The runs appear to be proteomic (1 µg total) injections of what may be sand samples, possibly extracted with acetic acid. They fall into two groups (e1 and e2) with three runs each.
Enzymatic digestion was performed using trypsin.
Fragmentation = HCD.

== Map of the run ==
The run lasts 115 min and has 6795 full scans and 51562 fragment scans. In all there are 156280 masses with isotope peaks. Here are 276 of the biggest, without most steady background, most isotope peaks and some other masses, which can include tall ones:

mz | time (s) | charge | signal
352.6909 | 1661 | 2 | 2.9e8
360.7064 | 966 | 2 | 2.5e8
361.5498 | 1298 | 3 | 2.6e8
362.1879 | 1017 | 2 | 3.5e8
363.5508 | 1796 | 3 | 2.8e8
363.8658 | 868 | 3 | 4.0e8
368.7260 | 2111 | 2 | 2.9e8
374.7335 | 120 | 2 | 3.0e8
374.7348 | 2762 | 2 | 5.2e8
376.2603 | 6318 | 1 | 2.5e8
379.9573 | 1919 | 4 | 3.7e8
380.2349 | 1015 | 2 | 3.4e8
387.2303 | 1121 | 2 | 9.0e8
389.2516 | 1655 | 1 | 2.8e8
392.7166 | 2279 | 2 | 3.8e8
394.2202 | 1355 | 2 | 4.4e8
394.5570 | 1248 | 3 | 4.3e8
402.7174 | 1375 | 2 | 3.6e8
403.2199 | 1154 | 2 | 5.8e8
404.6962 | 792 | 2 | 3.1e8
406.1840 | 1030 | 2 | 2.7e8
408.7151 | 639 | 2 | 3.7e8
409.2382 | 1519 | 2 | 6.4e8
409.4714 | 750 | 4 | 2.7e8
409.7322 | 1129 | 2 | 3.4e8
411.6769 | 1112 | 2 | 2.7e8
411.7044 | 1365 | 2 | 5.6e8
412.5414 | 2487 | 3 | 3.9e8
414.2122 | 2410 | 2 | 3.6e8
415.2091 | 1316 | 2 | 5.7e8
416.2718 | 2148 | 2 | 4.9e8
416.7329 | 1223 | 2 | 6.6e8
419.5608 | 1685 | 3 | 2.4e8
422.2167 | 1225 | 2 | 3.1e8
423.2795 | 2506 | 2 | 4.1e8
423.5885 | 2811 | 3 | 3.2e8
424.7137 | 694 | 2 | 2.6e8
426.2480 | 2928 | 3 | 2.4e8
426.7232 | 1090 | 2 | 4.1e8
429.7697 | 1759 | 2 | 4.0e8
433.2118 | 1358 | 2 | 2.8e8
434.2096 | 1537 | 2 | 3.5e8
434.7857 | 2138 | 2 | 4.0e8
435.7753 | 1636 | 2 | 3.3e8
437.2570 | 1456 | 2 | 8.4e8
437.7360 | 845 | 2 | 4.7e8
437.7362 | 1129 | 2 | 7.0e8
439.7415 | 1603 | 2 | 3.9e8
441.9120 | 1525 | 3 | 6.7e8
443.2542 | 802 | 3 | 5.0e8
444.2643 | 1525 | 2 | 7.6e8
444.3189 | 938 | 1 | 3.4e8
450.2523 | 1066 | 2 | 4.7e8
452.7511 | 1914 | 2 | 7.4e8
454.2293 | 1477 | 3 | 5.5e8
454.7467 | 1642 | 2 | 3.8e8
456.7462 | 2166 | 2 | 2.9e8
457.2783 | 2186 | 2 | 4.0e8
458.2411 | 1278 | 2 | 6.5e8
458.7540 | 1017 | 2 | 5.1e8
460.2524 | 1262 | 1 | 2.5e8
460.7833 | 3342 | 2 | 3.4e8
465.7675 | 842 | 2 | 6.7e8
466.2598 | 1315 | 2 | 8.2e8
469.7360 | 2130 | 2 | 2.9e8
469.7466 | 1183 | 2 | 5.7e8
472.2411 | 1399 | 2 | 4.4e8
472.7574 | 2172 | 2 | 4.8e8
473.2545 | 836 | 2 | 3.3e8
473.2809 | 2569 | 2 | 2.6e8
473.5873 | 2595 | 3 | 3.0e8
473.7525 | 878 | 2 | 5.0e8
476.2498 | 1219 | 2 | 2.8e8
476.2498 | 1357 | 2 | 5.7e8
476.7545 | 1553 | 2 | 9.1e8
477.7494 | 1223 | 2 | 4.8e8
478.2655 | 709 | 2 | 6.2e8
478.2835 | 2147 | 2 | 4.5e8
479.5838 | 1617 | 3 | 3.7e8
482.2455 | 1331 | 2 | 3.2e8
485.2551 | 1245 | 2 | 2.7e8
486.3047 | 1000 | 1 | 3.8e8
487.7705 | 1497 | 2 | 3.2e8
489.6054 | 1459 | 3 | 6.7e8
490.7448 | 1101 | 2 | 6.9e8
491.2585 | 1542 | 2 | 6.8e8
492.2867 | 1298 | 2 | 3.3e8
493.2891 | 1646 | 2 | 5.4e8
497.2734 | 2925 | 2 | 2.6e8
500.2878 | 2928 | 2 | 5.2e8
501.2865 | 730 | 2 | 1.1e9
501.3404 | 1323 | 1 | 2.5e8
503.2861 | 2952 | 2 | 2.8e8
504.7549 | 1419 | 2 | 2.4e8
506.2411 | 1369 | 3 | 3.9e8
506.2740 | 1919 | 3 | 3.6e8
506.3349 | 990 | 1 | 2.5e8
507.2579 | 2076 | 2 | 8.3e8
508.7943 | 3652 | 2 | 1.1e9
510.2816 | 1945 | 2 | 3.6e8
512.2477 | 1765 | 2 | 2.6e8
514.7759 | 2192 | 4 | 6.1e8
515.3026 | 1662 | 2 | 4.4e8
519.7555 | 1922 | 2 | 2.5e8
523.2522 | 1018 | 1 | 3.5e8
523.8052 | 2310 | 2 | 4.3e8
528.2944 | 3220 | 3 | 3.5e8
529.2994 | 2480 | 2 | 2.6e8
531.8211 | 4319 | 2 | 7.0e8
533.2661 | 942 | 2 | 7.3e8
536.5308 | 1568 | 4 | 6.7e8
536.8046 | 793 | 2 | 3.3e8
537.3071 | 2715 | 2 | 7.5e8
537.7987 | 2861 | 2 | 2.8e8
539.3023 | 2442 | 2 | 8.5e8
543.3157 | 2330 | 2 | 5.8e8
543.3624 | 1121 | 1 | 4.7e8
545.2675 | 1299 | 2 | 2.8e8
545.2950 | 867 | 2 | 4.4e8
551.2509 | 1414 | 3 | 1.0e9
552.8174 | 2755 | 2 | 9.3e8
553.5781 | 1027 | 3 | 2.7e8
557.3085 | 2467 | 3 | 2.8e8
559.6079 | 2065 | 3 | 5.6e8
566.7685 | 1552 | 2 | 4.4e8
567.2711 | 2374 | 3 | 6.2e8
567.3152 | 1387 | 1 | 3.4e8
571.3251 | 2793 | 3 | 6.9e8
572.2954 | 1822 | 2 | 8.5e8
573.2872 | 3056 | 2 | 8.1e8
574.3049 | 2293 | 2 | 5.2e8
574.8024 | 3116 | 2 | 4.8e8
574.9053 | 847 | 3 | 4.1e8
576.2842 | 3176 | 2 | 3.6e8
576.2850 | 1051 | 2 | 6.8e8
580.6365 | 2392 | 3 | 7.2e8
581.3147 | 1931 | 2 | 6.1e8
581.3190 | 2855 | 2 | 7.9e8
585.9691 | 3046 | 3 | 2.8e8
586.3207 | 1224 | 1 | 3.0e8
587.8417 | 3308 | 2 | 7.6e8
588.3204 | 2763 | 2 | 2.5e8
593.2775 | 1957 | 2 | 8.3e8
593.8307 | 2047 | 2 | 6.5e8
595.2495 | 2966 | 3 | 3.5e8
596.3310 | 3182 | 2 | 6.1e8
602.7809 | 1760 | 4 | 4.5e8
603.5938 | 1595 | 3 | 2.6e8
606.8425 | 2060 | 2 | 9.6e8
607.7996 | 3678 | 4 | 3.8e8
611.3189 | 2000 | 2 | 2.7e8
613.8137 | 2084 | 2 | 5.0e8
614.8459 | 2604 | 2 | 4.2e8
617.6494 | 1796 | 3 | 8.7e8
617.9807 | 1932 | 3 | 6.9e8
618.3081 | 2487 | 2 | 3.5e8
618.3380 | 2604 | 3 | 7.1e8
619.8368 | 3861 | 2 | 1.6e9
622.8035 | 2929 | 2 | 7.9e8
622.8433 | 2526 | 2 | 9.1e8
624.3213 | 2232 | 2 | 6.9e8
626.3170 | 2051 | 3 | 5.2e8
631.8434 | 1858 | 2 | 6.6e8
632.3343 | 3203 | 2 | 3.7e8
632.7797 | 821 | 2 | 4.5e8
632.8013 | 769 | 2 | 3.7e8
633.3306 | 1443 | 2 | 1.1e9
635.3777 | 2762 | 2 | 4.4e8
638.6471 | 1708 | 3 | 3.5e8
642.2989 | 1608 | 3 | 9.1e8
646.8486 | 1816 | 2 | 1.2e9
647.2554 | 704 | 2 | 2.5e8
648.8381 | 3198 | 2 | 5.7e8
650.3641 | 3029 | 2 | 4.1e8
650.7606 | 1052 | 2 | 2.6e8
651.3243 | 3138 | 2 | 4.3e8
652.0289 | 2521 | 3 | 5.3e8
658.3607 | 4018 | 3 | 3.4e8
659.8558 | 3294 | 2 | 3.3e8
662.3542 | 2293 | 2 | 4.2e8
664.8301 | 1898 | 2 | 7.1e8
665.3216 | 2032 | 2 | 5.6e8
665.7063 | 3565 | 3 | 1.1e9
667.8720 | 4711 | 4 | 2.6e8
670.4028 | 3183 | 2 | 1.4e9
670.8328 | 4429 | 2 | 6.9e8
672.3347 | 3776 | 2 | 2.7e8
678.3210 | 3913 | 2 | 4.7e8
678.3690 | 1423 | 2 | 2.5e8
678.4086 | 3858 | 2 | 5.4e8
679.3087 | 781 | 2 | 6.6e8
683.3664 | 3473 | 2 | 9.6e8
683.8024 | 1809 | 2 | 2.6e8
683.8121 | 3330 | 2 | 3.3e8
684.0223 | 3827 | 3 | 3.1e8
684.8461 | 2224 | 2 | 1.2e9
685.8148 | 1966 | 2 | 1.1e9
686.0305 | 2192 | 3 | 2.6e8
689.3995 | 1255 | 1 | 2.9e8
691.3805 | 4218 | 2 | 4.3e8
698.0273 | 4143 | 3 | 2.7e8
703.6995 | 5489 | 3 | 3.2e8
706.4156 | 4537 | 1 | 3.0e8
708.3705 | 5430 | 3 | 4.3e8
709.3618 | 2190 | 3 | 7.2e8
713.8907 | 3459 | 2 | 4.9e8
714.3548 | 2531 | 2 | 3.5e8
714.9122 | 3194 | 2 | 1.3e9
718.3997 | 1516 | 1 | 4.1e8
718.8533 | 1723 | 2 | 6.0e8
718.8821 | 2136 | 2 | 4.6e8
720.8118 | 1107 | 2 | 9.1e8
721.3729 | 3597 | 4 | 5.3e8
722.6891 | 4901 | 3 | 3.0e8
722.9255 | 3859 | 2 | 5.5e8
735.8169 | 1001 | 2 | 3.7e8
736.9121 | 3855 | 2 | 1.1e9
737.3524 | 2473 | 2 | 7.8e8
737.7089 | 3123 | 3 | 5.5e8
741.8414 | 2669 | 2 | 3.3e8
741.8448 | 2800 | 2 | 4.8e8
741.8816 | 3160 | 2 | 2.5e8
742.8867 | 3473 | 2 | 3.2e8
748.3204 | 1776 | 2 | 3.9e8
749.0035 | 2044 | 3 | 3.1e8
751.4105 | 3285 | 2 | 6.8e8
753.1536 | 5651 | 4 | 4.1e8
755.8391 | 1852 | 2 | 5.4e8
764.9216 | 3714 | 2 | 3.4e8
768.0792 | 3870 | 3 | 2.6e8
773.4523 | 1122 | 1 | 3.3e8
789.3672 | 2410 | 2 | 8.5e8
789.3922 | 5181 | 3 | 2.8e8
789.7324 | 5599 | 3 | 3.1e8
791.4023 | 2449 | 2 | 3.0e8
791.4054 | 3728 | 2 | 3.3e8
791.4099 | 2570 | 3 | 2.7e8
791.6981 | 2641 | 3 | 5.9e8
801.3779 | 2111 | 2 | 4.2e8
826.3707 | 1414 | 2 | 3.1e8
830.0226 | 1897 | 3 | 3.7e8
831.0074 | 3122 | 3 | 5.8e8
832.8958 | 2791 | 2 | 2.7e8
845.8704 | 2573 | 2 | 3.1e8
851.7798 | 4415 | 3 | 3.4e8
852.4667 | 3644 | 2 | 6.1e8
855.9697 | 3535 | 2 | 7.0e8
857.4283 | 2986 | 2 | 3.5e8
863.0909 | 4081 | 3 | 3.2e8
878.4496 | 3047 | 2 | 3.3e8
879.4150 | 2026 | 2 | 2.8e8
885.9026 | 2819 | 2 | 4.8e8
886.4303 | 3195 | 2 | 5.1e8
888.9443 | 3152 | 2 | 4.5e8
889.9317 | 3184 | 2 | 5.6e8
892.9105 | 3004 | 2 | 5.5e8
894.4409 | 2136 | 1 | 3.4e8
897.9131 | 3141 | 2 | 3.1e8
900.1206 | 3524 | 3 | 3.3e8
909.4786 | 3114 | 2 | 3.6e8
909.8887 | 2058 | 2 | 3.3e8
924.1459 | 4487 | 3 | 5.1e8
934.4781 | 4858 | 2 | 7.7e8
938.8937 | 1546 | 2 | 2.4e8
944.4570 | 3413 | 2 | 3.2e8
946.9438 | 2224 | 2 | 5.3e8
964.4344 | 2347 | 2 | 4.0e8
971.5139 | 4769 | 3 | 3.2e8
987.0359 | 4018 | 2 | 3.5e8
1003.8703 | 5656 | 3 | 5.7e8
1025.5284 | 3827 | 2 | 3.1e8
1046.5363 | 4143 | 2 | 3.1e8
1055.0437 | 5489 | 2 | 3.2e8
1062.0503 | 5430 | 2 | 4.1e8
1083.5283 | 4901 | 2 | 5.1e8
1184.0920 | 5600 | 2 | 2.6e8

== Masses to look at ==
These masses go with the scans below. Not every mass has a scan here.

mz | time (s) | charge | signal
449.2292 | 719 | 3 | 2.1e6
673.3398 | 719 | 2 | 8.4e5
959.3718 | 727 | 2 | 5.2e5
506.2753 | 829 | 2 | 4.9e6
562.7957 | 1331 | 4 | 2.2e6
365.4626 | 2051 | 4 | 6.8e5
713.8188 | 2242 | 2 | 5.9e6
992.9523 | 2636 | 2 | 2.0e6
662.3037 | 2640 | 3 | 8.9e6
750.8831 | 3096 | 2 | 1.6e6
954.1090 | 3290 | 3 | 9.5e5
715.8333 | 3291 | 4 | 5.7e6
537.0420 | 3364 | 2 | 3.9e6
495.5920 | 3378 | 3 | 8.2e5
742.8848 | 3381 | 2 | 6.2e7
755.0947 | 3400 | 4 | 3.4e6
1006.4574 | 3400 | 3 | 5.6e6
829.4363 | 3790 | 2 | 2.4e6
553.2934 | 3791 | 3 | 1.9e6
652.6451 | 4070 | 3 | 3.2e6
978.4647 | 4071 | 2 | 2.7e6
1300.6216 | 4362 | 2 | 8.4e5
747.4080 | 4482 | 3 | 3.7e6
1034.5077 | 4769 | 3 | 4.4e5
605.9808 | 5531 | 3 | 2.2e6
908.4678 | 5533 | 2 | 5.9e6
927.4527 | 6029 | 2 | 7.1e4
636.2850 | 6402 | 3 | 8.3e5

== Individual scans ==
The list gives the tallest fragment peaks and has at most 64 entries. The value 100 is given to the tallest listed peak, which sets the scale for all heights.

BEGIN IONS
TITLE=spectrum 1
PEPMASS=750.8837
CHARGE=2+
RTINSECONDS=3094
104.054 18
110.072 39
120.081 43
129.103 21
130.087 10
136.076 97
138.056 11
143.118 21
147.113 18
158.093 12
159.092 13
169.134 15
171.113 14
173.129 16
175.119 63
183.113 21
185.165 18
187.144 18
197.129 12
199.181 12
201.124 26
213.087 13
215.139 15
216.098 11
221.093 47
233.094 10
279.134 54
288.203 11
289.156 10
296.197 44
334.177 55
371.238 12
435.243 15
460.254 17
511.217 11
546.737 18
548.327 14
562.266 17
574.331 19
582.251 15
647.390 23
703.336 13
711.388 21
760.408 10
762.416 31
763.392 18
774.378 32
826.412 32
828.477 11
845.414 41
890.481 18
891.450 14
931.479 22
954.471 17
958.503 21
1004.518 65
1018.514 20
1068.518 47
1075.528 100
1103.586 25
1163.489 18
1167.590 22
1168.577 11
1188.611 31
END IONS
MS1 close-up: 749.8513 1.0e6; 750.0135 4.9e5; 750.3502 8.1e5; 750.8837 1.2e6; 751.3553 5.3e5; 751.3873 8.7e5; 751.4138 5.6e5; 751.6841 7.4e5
Fragment assignments: {"y1 +R": 175.12, "y2 +L": 288.20, "y3 +M(ox)": 435.24, "y4 +I": 548.33, "y5 +Y": 711.39, "y6 +D": 826.41, "y7 +Q": 954.47, "y8 +N": 1068.52, "y9 +V": 1167.59, "b2 +YG": 221.09, "b3 +I": 334.18, "y1-17": 158.09, "y3-64": 371.24, "y5-64": 647.39, "y6-64": 762.42, "y7-64": 890.48, "y8-64": 1004.52, "y9-64": 1103.59, "immonium M": 104.05, "immonium Y": 136.08}
Interpretation: YGIVNQDYIM(ox)LR (confidence 99%)
Likely also present: ADRDESSPYAAMLAAQDVADR, charge 3, m/z 751.35; its peaks: y4 460.25, y6 703.34, y7 774.38, y8 845.41, y9 958.50

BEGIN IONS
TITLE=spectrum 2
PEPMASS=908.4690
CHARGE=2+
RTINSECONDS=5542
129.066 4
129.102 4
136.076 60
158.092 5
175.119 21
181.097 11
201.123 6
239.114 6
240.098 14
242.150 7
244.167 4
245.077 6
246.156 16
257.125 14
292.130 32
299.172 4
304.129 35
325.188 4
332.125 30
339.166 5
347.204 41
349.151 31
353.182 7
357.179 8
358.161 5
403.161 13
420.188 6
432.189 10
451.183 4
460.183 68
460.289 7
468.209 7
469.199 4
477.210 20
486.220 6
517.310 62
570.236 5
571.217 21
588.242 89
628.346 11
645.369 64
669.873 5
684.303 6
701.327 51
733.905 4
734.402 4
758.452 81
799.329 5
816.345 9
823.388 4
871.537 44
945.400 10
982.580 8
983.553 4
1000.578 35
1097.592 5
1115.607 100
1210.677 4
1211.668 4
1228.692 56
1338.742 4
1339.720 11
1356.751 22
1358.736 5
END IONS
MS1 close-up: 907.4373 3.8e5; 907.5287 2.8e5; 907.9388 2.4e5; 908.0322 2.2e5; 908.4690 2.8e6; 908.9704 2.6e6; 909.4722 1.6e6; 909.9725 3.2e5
Fragment assignments: {"y1 +R": 175.12, "y2 +A": 246.16, "y3 +T": 347.20, "y4 +L": 460.29, "y5 +G": 517.31, "y6 +Q": 645.37, "y7 +I": 758.45, "y8 +I": 871.54, "y9 +E": 1000.58, "y10 +D": 1115.61, "y11 +L": 1228.69, "y12 +Q": 1356.75, "b3 +(pyro)-QGY": 332.13, "b4 +Q": 460.18, "b5 +Q": 588.24, "b6 +L": 701.33, "b8 +DE": 945.40, "y1-17": 158.09, "y6-17": 628.35, "y9-17": 983.55, "y10-18": 1097.59, "y11-18": 1210.68, "y11-17": 1211.67, "y12-18": 1338.74, "y12-17": 1339.72, "y12-18^2+": 669.87, "y13-18^2+": 733.91, "y13-17^2+": 734.40, "b5-18": 570.24, "b5-17": 571.22, "b6-17": 684.30, "b7-17": 799.33, "a3": 304.13, "a4": 432.19, "QL internal": 242.15, "DE internal": 245.08, "QQ internal": 257.13, "YQ internal": 292.13, "IQG internal": 299.17, "GYQ internal": 349.15, "QLD internal": 357.18, "LDE internal": 358.16, "YQQ internal": 420.19, "GYQQ internal": 477.21, "QLDE internal": 486.22, "immonium Y": 136.08}
Interpretation: (pyro)-QGYQQLDEIIQGLTAR (confidence 99%)

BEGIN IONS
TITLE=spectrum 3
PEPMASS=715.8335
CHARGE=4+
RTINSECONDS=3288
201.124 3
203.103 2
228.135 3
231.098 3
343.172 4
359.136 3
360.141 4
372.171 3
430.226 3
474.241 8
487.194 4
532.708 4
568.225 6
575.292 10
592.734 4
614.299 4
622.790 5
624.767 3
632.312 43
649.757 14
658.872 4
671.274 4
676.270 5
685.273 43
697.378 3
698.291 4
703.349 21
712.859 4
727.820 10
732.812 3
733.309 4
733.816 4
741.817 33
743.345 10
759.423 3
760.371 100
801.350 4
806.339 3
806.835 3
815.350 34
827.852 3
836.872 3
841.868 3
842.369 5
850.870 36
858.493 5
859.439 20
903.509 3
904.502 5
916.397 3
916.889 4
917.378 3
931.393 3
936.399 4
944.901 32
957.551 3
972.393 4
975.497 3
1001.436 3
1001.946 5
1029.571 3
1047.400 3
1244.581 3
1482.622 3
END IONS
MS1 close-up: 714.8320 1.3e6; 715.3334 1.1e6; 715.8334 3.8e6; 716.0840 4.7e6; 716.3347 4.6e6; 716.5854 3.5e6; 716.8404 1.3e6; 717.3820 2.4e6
Fragment assignments: {"y4": 474.24, "y5 +T": 575.29, "y6 +G": 632.31, "y7 +A": 703.35, "y8 +G": 760.37, "y9 +V": 859.44, "y9^2+": 430.23, "b3 +FSH": 372.17, "b4 +D": 487.19, "b10": 1047.40, "b11^2+ +H": 592.73, "b12^2+ +N": 649.76, "b13^2+ +A": 685.27, "b14 +I": 1482.62, "b14^2+": 741.82, "b15^2+ +F": 815.35, "b16^2+ +A": 850.87, "b17^2+ +M": 916.40, "b18^2+ +G": 944.90, "b19^2+ +L": 1001.44, "y3-17": 343.17, "y6-18": 614.30, "y8-17": 743.35, "b13-18^2+": 676.27, "b14-18^2+": 732.81, "b14-17^2+": 733.31, "b15-18^2+": 806.34, "b15-17^2+": 806.84, "b16-18^2+": 841.87, "VGA internal": 228.14, "b14-17^2+ isotope": 733.82, "b16-18^2+ isotope": 842.37, "b19^2+ isotope": 1001.95}
Interpretation: FSHDSDADTAHNAIFAMGLVGAGTNNAR (confidence 99%)

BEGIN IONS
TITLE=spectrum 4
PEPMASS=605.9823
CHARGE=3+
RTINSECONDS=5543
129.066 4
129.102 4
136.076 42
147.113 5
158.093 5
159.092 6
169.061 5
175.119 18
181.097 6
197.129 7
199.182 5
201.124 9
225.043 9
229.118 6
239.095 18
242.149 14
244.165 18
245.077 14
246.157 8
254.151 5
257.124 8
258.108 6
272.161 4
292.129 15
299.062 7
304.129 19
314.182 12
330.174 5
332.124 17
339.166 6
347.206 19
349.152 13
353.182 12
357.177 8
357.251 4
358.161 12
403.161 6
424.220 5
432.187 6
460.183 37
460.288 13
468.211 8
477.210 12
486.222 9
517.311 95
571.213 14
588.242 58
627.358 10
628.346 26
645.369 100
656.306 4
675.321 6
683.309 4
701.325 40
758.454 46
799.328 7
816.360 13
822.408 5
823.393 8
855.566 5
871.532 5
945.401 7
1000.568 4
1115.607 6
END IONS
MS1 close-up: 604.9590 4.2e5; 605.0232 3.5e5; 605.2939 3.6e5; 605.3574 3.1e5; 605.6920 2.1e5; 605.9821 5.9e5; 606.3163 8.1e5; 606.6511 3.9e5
Same neutral mass as scan 2, in a different charge state and at about the same time. Recurring here: that scan's y2, y3, y4, y5, y6, y7, y8 and y10.
Fragment assignments: {"y1 +R": 175.12, "y2 +A": 246.16, "y3 +T": 347.21, "y4 +L": 460.29, "y5 +G": 517.31, "y6 +Q": 645.37, "y7 +I": 758.45, "y8 +I": 871.53, "y10 +DE": 1115.61, "b2 +(pyro)-QG": 169.06, "b3 +Y": 332.12, "b4 +Q": 460.18, "b5 +Q": 588.24, "b6 +L": 701.33, "b7 +D": 816.36, "b8 +E": 945.40, "y1-17": 158.09, "y3-17": 330.17, "y6-18": 627.36, "y6-17": 628.35, "y6-18^2+": 314.18, "b5-17": 571.21, "b6-18": 683.31, "b7-17": 799.33, "a3": 304.13, "a4": 432.19, "LD-28 internal": 201.12, "LD internal": 229.12, "QL internal": 242.15, "DE internal": 245.08, "GLT-18 internal": 254.15, "QQ internal": 257.12, "GLT internal": 272.16, "YQ internal": 292.13, "GYQ internal": 349.15, "QLD internal": 357.18, "LDE internal": 358.16, "GYQQ internal": 477.21, "QLDE internal": 486.22, "immonium Y": 136.08}
Interpretation: (pyro)-QGYQQLDEIIQGLTAR (confidence 99%)

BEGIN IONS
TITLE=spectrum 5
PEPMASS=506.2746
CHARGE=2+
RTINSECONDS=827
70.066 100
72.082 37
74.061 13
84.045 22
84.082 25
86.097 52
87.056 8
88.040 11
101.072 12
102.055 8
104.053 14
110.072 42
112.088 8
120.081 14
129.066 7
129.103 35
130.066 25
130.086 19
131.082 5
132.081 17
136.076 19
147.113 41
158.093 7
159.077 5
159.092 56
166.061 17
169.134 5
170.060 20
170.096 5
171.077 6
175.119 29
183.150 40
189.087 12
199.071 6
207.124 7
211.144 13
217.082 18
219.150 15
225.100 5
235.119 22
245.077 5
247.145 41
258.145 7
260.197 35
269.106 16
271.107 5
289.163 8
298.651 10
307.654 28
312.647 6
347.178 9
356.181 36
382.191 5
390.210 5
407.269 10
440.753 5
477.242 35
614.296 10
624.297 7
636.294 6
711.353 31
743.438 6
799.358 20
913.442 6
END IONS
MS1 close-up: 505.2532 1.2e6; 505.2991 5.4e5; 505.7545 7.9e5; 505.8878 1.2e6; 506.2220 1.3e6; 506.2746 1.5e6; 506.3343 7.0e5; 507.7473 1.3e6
Fragment assignments: {"y1 +K": 147.11, "y6": 743.44, "y7^2+ +H": 440.75, "b2 +MH": 269.11, "b3 +L": 382.19, "b5 +NQ": 624.30, "b5^2+": 312.65, "y1-18": 129.10, "y1-17": 130.09, "y2-17": 258.15, "immonium Q-17": 84.05, "immonium K-17": 84.08, "immonium L/I": 86.10, "immonium N": 87.06, "immonium Q": 101.07, "immonium M": 104.05, "immonium H": 110.07}
Interpretation: MHLNQIQK (confidence 99%)

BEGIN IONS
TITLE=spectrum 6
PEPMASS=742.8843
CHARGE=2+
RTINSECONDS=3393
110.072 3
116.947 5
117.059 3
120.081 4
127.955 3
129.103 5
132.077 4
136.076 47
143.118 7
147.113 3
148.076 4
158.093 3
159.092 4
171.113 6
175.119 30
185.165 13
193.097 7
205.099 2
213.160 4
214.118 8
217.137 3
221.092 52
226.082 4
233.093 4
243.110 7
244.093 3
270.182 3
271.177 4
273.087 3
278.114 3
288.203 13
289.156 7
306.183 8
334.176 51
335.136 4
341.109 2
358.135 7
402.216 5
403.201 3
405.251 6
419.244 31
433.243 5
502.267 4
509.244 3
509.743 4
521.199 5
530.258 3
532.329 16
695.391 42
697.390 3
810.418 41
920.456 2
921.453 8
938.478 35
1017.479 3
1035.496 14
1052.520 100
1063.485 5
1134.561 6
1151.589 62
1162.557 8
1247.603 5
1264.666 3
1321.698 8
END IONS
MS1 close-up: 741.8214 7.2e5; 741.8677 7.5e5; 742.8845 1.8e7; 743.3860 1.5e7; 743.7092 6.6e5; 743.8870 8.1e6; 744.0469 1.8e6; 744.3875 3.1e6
Relative to scan 1, the neutral mass is about 16.00 Da lighter. Recurring here: that scan's b2, b3, y1 and y2. Moved by the same mass: scan 1's y3 to 419.24, y4 to 532.33, y5 to 695.39, y6 to 810.42, y7 to 938.48.
Fragment assignments: {"y1 +R": 175.12, "y2 +L": 288.20, "y3 +M": 419.24, "y4 +I": 532.33, "y5 +Y": 695.39, "y6 +D": 810.42, "y7 +Q": 938.48, "y8 +N": 1052.52, "y9 +V": 1151.59, "y10 +I": 1264.67, "y11 +G": 1321.70, "b2 +YG": 221.09, "b3 +I": 334.18, "b4 +V": 433.24, "y1-17": 158.09, "y2-17": 271.18, "y3-17": 402.22, "y7-17": 921.45, "y8-17": 1035.50, "y9-17": 1134.56, "b5-17": 530.26, "a2": 193.10, "a3": 306.18, "a4": 405.25, "GI-28 internal": 143.12, "GI internal": 171.11, "IV-28 internal": 185.17, "IV internal": 213.16, "VN internal": 214.12, "NQ internal": 243.11, "QD internal": 244.09, "GIV internal": 270.18, "NQD internal": 358.14, "NQDY internal": 521.20, "immonium Y": 136.08}
Interpretation: YGIVNQDYIMLR (confidence 99%)

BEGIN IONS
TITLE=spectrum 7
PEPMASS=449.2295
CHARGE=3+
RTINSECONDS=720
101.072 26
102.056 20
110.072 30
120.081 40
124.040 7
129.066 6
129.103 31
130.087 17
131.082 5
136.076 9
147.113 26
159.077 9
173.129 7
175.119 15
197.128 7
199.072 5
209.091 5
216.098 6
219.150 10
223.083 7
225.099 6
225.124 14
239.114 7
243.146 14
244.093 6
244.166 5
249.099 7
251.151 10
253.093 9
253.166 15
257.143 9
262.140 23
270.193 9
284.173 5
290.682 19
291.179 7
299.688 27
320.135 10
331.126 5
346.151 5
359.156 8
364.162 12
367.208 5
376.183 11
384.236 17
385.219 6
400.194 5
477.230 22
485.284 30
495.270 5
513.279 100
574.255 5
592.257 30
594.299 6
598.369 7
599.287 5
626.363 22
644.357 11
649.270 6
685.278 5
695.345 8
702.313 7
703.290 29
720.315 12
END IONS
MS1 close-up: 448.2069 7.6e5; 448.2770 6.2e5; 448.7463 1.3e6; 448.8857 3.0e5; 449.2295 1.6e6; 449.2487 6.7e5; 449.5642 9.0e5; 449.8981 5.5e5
Fragment assignments: {"y1 +K": 147.11, "y2 +D": 262.14, "y3 +N": 376.18, "y4 +T": 477.23, "y5 +D": 592.26, "y6 +Q": 720.32, "b2 +LR": 270.19, "b3 +N": 384.24, "b4 +E": 513.28, "b4^2+": 257.14, "b5 +L": 626.36, "y1-18": 129.10, "y1-17": 130.09, "y3-17": 359.16, "y6-18": 702.31, "y6-17": 703.29, "b2-17": 253.17, "b3-17": 367.21, "b4-18": 495.27, "a4": 485.28, "a5": 598.37, "TN internal": 216.10, "NE internal": 244.09, "DTN internal": 331.13, "RNE internal": 400.19, "immonium Q": 101.07, "immonium E": 102.06}
Interpretation: LRNELQDTNDK (confidence 99%)

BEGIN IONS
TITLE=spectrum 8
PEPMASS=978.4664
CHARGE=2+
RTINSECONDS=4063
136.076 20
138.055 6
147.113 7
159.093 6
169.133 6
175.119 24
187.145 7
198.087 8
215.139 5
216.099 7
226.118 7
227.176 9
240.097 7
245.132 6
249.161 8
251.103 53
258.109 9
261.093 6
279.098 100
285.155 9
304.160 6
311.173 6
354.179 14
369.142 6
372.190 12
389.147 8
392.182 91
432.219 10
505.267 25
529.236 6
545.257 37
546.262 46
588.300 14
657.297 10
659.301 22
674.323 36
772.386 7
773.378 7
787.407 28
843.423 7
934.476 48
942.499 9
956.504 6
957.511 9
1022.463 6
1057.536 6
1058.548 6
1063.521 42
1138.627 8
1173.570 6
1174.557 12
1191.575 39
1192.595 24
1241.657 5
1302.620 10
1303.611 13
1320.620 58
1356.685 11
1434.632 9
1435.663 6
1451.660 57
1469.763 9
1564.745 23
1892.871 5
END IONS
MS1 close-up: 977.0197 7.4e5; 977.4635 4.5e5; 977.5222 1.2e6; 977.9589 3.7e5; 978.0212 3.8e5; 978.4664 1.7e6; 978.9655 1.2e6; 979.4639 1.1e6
Fragment assignments: {"y1 +R": 175.12, "y2 +E": 304.16, "y3 +Q": 432.22, "y4 +N": 546.26, "y5 +Q": 674.32, "y6 +I": 787.41, "y7 +F": 934.48, "y8 +E": 1063.52, "y9 +Q": 1191.58, "y10 +E": 1320.62, "y11 +M": 1451.66, "y12 +L": 1564.75, "b2 +DY": 279.10, "b3 +L": 392.18, "b4 +L": 505.27, "y4-17": 529.24, "y5-17": 657.30, "y9-18": 1173.57, "y9-17": 1174.56, "y10-18": 1302.62, "y11-17": 1434.63, "a2": 251.10, "LL internal": 227.18, "EQ-18 internal": 240.10, "LM internal": 245.13, "EQ internal": 258.11, "ME internal": 261.09, "MEQ internal": 389.15, "immonium Y": 136.08}
Interpretation: DYLLMEQEFIQNQER (confidence 99%)
Likely also present: GVQSILDGNILAINPGEDK, charge 2, m/z 977.02; its peaks: y1 147.11, b3 285.16, b4 372.19, y5 545.26, y6 659.30, y7 772.39, y8 843.42, y9 956.50

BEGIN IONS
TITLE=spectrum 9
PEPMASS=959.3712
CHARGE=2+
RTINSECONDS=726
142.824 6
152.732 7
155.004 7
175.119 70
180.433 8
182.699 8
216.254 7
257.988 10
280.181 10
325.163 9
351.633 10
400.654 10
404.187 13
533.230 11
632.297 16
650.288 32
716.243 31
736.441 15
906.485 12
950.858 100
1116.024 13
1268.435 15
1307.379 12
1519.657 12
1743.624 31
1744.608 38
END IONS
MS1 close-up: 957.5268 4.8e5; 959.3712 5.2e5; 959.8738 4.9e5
Fragment assignments: none made
Interpretation: not identified

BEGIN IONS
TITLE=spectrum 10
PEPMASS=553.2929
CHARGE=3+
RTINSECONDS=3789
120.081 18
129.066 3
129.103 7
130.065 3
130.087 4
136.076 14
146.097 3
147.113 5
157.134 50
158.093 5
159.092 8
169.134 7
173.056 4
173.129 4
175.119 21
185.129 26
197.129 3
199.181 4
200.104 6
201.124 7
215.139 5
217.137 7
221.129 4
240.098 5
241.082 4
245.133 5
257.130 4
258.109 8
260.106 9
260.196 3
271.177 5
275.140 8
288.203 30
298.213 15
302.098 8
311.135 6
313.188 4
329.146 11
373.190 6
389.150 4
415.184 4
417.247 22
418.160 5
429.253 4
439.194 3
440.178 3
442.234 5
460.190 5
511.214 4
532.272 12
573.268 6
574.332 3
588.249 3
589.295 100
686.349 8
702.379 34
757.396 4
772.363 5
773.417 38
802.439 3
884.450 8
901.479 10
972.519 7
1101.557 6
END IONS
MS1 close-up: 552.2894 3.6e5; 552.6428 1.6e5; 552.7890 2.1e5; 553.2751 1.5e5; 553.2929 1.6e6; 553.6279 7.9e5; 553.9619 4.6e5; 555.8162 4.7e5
Fragment assignments: {"y1 +R": 175.12, "y2 +I": 288.20, "y3 +E": 417.25, "y4 +D": 532.27, "y5 +G": 589.30, "y6 +L": 702.38, "y7 +A": 773.42, "y8 +Q": 901.48, "y9 +A": 972.52, "y10 +E": 1101.56, "b2 +AI": 185.13, "b3 +L": 298.21, "b4 +M": 429.25, "b6 +QE": 686.35, "b7 +A": 757.40, "y1-17": 158.09, "y2-17": 271.18, "y8-17": 884.45, "y8-18^2+": 442.23, "a2": 157.13, "GD internal": 173.06, "AQ internal": 200.10, "LM-28 internal": 217.14, "QE-18 internal": 240.10, "LM internal": 245.13, "QE internal": 258.11, "MQ internal": 260.11, "GDE internal": 302.10, "QEA-18 internal": 311.14, "QAL internal": 313.19, "QEA internal": 329.15, "LMQ internal": 373.19, "MQE internal": 389.15, "LGDE internal": 415.18, "MQEA internal": 460.19}
Interpretation: AILMQEAQALGDEIR (confidence 99%)

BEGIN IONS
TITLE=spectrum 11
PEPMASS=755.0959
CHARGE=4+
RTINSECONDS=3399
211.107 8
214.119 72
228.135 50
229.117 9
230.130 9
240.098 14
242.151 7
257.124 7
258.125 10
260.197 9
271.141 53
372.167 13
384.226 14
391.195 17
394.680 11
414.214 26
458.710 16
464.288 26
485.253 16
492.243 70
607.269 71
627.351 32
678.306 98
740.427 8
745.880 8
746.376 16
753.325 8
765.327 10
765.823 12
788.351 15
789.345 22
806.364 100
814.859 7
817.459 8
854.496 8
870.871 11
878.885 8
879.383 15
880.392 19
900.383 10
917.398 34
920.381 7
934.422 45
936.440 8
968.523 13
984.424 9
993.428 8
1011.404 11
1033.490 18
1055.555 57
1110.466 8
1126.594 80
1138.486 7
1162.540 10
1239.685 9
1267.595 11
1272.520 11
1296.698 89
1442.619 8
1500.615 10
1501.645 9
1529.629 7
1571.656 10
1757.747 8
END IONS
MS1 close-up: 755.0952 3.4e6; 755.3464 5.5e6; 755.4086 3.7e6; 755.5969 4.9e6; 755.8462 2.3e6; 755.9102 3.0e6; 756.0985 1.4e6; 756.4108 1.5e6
Fragment assignments: {"y3 +SER": 391.20, "y4 +T": 492.24, "y5 +D": 607.27, "y6 +A": 678.31, "y7 +Q": 806.36, "y8 +Q": 934.42, "y9 +V": 1033.49, "y10 +E": 1162.54, "b2 +NI": 228.14, "b3 +W": 414.21, "b4 +A": 485.25, "b14^2+": 878.89, "y7-18": 788.35, "y7-17": 789.35, "y7-18^2+": 394.68, "y8-17": 917.40, "y8-18^2+": 458.71, "b2-17": 211.11, "b16-17^2+": 984.42, "EV internal": 229.12, "WA-28 internal": 230.13, "QQ internal": 257.12, "WA internal": 258.13, "WAN internal": 372.17, "b14^2+ isotope": 879.38}
Interpretation: NIWANFTEEQHQEEVEVQQADTSER (confidence 99%)

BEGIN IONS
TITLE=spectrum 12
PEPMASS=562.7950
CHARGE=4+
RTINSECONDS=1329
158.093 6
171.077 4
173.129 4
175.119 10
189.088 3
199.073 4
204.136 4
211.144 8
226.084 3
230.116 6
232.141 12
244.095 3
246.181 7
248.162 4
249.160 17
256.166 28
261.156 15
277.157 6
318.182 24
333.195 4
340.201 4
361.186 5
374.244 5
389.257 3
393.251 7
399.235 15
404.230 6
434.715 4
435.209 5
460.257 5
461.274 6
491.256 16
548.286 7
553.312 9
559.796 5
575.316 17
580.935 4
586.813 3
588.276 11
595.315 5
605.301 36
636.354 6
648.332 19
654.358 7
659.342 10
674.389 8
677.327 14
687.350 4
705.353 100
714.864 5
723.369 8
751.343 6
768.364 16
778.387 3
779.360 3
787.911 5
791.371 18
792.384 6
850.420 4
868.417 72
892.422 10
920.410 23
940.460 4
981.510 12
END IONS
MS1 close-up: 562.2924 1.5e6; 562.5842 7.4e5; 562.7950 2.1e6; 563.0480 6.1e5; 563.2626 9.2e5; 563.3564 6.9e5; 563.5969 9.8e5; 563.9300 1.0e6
Fragment assignments: {"y2 +GK": 204.14, "y3 +G": 261.16, "y4 +I": 374.24, "y5 +S": 461.27, "y6 +N": 575.32, "y7 +V": 674.39, "b3 +RIE": 399.24, "b5 +PG": 553.31, "b5^2+": 277.16, "b6 +T": 654.36, "b9 +AQQ": 981.51, "b9^2+": 491.26, "b10^2+ +H": 559.80, "b11^2+ +A": 595.32, "b12^2+ +Q": 659.34, "b13^2+ +Q": 723.37, "b6-18": 636.35, "b13-17^2+": 714.86, "b14-18^2+": 778.39, "GTA internal": 230.12}
Interpretation: RIEPGTAQQHAQQQVNSIGGK as its M+1 isotope (confidence 85%) or RIEPGTAQQHAQQQ(deam)VNSIGGK (confidence 10%)
Deamidation and a 13C precursor both add about 1 Da.

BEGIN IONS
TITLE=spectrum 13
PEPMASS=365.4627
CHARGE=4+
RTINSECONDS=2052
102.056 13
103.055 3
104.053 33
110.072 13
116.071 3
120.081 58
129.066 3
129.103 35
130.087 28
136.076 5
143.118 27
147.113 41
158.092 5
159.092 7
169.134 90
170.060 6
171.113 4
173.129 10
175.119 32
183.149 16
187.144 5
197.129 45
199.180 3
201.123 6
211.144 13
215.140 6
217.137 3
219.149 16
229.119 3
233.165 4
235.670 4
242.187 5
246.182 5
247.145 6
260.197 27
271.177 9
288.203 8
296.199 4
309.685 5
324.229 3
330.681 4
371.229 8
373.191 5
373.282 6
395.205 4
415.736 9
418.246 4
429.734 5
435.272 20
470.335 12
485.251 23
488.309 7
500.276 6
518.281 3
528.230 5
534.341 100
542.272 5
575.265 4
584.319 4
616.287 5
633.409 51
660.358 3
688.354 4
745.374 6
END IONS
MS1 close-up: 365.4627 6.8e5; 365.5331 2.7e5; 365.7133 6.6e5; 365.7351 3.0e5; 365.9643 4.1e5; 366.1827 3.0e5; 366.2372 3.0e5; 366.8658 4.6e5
Fragment assignments: {"y1 +K": 147.11, "y2 +L": 260.20, "y3 +I": 373.28, "y3^2+": 187.14, "y4 +P": 470.34, "y4^2+": 235.67, "b2 +GI": 171.11, "b7": 688.35, "b8 +G": 745.37, "b8^2+": 373.19, "b9^2+ +L": 429.73, "y1-18": 129.10, "y1-17": 130.09, "y2-18": 242.19, "a2": 143.12, "a7": 660.36, "PIL internal": 324.23, "HSGL internal": 395.21, "immonium M": 104.05, "immonium H": 110.07}
Interpretation: GIGVHHSGLMPILK (confidence 99%)

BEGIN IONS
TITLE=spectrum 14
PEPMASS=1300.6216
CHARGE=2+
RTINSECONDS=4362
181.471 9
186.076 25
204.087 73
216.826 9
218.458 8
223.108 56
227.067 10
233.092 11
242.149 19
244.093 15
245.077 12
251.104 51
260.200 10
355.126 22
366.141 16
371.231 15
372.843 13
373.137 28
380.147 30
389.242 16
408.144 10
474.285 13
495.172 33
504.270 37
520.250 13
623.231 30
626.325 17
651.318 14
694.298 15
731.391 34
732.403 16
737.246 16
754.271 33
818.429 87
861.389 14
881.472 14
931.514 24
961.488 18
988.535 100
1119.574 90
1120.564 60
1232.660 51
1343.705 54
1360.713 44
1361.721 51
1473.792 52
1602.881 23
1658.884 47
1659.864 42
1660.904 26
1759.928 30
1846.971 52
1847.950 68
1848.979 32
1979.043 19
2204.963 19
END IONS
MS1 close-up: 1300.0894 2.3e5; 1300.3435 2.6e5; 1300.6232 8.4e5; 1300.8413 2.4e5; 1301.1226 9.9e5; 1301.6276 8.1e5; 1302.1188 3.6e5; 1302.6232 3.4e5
Fragment assignments: {"y2 +LK": 260.20, "y3 +E": 389.24, "y4 +D": 504.27, "y6 +NL": 731.39, "y7 +S": 818.43, "y8 +L": 931.51, "y9 +G": 988.54, "y10 +M": 1119.57, "y11 +I": 1232.66, "y12 +Q": 1360.71, "y13 +I": 1473.79, "y15 +GQ": 1658.88, "y16 +T": 1759.93, "y17 +S": 1846.97, "b2 +SY": 251.10, "b3 +E": 380.15, "b4 +D": 495.17, "b5 +Q": 623.23, "b6 +M": 754.27, "y3-18": 371.23, "y12-17": 1343.71, "b2-18": 233.09, "b6-17": 737.25, "a2": 223.11, "ED-18 internal": 227.07, "QI internal": 242.15, "DQ internal": 244.09, "ED internal": 245.08, "EDQ-18 internal": 355.13, "EDQ internal": 373.14, "YED internal": 408.14, "y12 isotope": 1361.72}
Interpretation: SYEDQMSTGQIQIMGLSNLDELK (confidence 99%)

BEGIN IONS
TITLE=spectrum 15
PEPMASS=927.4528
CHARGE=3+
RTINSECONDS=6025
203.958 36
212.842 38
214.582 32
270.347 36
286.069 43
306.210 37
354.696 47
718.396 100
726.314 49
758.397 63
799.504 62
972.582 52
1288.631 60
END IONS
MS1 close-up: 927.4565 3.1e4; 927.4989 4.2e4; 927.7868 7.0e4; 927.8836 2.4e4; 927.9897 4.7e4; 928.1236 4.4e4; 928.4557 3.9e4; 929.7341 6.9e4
Fragment assignments: none made
Interpretation: unassigned

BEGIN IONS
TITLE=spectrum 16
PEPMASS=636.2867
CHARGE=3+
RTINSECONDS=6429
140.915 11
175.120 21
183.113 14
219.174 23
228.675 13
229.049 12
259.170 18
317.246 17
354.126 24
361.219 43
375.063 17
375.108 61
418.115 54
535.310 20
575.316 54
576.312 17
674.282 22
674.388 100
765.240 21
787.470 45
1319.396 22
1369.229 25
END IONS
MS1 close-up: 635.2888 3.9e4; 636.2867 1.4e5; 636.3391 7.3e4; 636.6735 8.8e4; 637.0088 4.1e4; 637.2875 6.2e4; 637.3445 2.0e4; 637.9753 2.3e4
Fragment assignments: none made
Interpretation: no peptide assigned

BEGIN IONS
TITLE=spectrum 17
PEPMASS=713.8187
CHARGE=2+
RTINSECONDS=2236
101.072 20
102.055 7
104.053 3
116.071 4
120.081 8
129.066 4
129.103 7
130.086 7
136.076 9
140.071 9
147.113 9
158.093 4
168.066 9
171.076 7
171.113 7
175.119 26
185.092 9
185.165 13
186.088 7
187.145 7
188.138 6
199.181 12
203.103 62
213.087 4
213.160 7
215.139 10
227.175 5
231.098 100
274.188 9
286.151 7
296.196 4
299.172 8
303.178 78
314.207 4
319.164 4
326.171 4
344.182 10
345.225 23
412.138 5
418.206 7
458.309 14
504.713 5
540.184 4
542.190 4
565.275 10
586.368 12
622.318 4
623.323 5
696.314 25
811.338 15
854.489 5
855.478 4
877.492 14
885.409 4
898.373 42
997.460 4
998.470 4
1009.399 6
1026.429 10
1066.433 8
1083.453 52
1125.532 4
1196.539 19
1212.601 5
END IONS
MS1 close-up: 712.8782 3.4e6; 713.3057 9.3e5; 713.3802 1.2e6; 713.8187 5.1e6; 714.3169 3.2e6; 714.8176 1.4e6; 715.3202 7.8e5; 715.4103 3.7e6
Fragment assignments: {"y1 +R": 175.12, "y2 +Q": 303.18, "y3 +D": 418.21, "y4 +F": 565.28, "y5 +M": 696.31, "y6 +D": 811.34, "y7 +S": 898.37, "y8 +Q": 1026.43, "y9 +G": 1083.45, "y10 +L": 1196.54, "b2 +TE": 231.10, "b3 +L": 344.18, "y1-17": 158.09, "y2-17": 286.15, "y8-17": 1009.40, "y8-18^2+": 504.71, "y9-17": 1066.43, "b2-18": 213.09, "b3-18": 326.17, "a2": 203.10, "LG internal": 171.11, "GQ internal": 186.09, "LGQ internal": 299.17, "immonium Q": 101.07, "immonium E": 102.06, "immonium M": 104.05, "immonium F": 120.08}
Interpretation: TELGQSDMFDQR (confidence 99%)

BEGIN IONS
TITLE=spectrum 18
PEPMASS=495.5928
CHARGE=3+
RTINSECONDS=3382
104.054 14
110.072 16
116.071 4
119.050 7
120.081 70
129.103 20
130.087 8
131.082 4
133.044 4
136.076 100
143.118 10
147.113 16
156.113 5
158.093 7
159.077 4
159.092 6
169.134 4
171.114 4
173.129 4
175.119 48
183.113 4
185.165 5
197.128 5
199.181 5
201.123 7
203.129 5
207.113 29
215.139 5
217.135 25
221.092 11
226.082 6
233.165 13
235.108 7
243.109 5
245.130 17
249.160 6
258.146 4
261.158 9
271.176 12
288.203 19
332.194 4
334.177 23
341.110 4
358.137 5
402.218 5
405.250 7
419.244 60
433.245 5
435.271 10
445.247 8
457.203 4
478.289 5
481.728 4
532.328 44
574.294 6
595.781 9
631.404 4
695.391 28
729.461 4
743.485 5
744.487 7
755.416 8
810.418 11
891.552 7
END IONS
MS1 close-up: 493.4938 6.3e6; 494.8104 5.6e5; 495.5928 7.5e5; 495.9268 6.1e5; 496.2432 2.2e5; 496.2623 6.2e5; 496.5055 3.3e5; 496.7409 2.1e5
Same neutral mass as scan 6, at another charge and at about the same time. Shared peaks include scan 6's b3, b4, y1, y2, y3, y4, y5 and y6.
Fragment assignments: {"y1 +R": 175.12, "y2 +L": 288.20, "y3 +M": 419.24, "y4 +I": 532.33, "y5 +Y": 695.39, "y6 +D": 810.42, "b2 +YG": 221.09, "b3 +I": 334.18, "b4 +V": 433.25, "y1-17": 158.09, "y2-17": 271.18, "y3-17": 402.22, "a4": 405.25, "GI-28 internal": 143.12, "GI internal": 171.11, "IM-28 internal": 217.14, "NQ internal": 243.11, "IM internal": 245.13, "NQD internal": 358.14, "VNQD internal": 457.20, "immonium M": 104.05, "immonium Y": 136.08}
Interpretation: YGIVNQDYIMLR (confidence 99%)

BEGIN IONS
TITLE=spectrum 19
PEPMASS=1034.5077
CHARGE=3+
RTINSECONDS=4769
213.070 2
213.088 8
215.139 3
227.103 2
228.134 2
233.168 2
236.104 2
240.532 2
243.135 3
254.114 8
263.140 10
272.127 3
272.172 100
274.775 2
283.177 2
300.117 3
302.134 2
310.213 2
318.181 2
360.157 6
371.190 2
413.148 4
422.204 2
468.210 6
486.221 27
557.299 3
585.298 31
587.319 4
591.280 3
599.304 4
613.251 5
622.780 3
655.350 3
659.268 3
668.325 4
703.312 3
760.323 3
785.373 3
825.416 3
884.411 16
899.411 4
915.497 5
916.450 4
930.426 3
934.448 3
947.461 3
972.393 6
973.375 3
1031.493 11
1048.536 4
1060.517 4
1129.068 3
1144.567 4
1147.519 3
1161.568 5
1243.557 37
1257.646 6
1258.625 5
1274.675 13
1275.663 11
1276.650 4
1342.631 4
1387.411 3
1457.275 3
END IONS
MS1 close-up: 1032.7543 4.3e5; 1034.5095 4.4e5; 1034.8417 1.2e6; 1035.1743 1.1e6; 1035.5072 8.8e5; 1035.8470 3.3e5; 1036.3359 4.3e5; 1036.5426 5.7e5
Fragment assignments: {"y2 +PR": 272.17, "y5 +PTD": 585.30, "y8 +PSD": 884.41, "y9 +F": 1031.49, "y11 +PD": 1243.56, "y12 +V": 1342.63, "b2 +LT": 215.14, "b8": 934.45, "b10 +LN": 1161.57, "b11 +L": 1274.68, "b3-18": 310.21, "b8-18": 916.45, "b10-17": 1144.57, "b11-17": 1257.65, "PD internal": 213.09, "LN internal": 228.13, "IE internal": 243.14, "PSD internal": 300.12, "SVD internal": 302.13, "PDF internal": 360.16, "PSSV internal": 371.19, "PSSVD internal": 486.22, "PSDPTD internal": 613.25, "PDFPSD internal": 659.27}
Interpretation: LTIENFSELNLPSSVDVPDFPSDPTDPR (confidence 90%)

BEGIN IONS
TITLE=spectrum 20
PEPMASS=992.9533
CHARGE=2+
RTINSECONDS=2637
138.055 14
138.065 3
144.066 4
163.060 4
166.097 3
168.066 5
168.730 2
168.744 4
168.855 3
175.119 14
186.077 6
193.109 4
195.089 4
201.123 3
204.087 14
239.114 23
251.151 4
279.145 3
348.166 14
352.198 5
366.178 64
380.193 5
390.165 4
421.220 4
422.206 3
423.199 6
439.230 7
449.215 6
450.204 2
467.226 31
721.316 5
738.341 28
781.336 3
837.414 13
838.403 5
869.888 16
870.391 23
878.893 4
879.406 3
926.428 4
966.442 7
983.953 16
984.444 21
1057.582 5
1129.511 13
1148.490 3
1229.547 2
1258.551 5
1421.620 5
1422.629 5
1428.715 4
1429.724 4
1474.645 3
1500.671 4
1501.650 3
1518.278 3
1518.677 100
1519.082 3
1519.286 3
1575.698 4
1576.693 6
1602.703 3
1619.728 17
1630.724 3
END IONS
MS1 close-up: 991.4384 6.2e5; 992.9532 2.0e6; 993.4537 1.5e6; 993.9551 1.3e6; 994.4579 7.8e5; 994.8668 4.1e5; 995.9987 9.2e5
Fragment assignments: {"y1 +R": 175.12, "y6": 738.34, "y7 +V": 837.41, "y8 +E": 966.44, "y9 +Y": 1129.51, "y10 +E": 1258.55, "y11 +Y": 1421.62, "y12 +P": 1518.68, "y13 +T": 1619.73, "y14^2+ +H": 878.89, "b3 +DIH": 366.18, "b4 +T": 467.23, "b9": 1148.49, "y6-17": 721.32, "y12-18": 1500.67, "y12-17": 1501.65, "y13-17": 1602.70, "y14-18^2+": 869.89, "y14-17^2+": 870.39, "y15-18^2+": 926.43, "b3-18": 348.17, "b4-18": 449.22, "b10-18": 1229.55, "a2": 201.12, "a4": 439.23, "prec-18^2+": 983.95, "prec-17^2+": 984.44, "HT internal": 239.11, "IH internal": 251.15, "IHT internal": 352.20, "PYE internal": 390.17, "PYEYEV internal": 781.34, "y11 isotope": 1422.63}
Interpretation: DIHTPYEYEVPSTYDR (confidence 99%)

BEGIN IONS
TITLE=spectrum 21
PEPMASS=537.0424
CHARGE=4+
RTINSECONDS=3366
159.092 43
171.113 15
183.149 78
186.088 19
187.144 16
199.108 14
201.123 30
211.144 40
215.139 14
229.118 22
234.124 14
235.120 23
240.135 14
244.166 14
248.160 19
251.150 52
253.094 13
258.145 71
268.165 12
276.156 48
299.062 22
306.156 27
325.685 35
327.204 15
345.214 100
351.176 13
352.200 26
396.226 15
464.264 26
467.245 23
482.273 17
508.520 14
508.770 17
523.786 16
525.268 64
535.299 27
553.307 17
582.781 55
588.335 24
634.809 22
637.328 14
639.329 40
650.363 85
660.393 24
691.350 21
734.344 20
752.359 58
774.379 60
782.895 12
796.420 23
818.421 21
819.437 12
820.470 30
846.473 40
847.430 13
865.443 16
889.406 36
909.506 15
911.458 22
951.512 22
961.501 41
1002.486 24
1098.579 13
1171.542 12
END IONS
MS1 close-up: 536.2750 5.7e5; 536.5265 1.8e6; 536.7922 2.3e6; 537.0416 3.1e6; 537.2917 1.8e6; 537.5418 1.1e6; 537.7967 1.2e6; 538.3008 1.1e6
Fragment assignments: none made
Interpretation: unassigned

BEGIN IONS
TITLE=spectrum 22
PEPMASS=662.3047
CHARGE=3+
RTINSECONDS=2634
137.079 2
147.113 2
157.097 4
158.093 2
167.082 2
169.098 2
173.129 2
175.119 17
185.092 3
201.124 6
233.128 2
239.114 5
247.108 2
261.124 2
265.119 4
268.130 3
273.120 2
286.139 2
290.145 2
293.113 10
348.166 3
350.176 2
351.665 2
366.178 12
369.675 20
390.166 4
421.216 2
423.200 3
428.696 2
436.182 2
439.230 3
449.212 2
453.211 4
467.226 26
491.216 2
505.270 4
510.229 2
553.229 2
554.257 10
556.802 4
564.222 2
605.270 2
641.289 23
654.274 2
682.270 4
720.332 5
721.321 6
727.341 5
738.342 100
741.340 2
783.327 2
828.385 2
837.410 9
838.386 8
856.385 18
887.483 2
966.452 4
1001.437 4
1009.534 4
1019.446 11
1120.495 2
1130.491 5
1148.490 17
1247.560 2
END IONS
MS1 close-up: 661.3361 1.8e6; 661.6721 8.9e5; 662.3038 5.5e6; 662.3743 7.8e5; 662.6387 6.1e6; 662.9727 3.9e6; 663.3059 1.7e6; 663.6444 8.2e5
Same neutral mass as scan 20, at another charge and at about the same time. Recurring here: that scan's b3, b4, b9, y1, y6, y7 and y8.
Fragment assignments: {"y1 +R": 175.12, "y2 +D": 290.15, "y3 +Y": 453.21, "y4 +T": 554.26, "y5 +S": 641.29, "y6 +P": 738.34, "y6^2+": 369.68, "y7 +V": 837.41, "y8 +E": 966.45, "b3 +DIH": 366.18, "b4 +T": 467.23, "b6 +PY": 727.34, "b7 +E": 856.39, "b7^2+": 428.70, "b8 +Y": 1019.45, "b8^2+": 510.23, "b9 +E": 1148.49, "b10 +V": 1247.56, "y1-17": 158.09, "y2-17": 273.12, "y3-17": 436.18, "y6-18": 720.33, "y6-17": 721.32, "b3-18": 348.17, "b4-18": 449.21, "b8-18": 1001.44, "a2": 201.12, "a4": 439.23, "a7": 828.39, "a9": 1120.50, "PS-28 internal": 157.10, "PS-18 internal": 167.08, "PS internal": 185.09, "PY-28 internal": 233.13, "HT internal": 239.11, "TY-18 internal": 247.11, "PY internal": 261.12, "TY internal": 265.12, "PST-18 internal": 268.13, "PST internal": 286.14, "YE internal": 293.11, "PYE internal": 390.17, "TPYE internal": 491.22, "PYEY internal": 553.23, "PYEYE internal": 682.27}
Interpretation: DIHTPYEYEVPSTYDR (confidence 99%)

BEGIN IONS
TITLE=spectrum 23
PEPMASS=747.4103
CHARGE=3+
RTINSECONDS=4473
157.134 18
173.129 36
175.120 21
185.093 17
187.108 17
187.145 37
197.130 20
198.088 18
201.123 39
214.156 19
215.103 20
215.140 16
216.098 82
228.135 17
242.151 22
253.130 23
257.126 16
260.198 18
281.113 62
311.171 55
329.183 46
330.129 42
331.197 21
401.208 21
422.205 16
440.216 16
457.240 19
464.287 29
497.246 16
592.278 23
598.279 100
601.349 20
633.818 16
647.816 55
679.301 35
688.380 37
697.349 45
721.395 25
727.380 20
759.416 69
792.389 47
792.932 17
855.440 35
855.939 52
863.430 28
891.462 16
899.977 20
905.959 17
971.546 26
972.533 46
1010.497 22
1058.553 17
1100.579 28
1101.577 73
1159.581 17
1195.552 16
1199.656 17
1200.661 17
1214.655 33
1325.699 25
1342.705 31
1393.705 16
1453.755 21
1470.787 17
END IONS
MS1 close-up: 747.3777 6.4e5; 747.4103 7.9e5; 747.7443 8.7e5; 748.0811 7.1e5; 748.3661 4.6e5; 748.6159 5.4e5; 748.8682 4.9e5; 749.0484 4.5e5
Fragment assignments: {"y2 +LK": 260.20, "y4 +GF": 464.29, "y5 +H": 601.35, "y6 +S": 688.38, "y7 +A": 759.42, "y9 +NV": 972.53, "y10 +E": 1101.58, "y11 +L": 1214.66, "y12 +Q": 1342.71, "y13 +Q": 1470.79, "y16^2+ +NTL": 899.98, "b2 +LS": 201.12, "b3 +Q": 329.18, "y12-17": 1325.70, "y13-17": 1453.76, "y13-17^2+": 727.38, "y16-17^2+": 891.46, "b3-18": 311.17, "a2": 173.13, "QINT internal": 457.24}
Interpretation: LSQINTLQQLENVASHGFLK (confidence 99%)

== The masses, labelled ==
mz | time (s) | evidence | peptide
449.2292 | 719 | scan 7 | LRNELQDTNDK
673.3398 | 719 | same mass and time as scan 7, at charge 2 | LRNELQDTNDK
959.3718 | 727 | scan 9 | no label
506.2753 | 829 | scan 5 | MHLNQIQK
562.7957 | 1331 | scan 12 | RIEPGTAQQHAQQQVNSIGGK as its M+1 isotope
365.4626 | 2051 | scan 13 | GIGVHHSGLMPILK
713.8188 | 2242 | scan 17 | TELGQSDMFDQR
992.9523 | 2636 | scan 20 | DIHTPYEYEVPSTYDR
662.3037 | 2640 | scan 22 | DIHTPYEYEVPSTYDR
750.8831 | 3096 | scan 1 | YGIVNQDYIM(ox)LR
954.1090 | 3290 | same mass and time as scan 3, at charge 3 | FSHDSDADTAHNAIFAMGLVGAGTNNAR
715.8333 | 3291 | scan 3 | FSHDSDADTAHNAIFAMGLVGAGTNNAR
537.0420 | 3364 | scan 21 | no label
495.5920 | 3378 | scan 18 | YGIVNQDYIMLR
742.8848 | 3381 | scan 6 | YGIVNQDYIMLR
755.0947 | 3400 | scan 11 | NIWANFTEEQHQEEVEVQQADTSER
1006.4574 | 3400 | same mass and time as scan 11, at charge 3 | NIWANFTEEQHQEEVEVQQADTSER
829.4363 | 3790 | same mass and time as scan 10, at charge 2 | AILMQEAQALGDEIR
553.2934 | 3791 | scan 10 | AILMQEAQALGDEIR
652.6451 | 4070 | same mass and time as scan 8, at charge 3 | DYLLMEQEFIQNQER
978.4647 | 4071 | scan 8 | DYLLMEQEFIQNQER
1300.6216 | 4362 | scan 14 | SYEDQMSTGQIQIMGLSNLDELK
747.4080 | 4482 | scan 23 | LSQINTLQQLENVASHGFLK
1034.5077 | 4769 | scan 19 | LTIENFSELNLPSSVDVPDFPSDPTDPR
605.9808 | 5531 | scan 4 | (pyro)-QGYQQLDEIIQGLTAR
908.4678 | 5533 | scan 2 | (pyro)-QGYQQLDEIIQGLTAR
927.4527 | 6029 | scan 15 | no label
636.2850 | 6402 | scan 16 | no label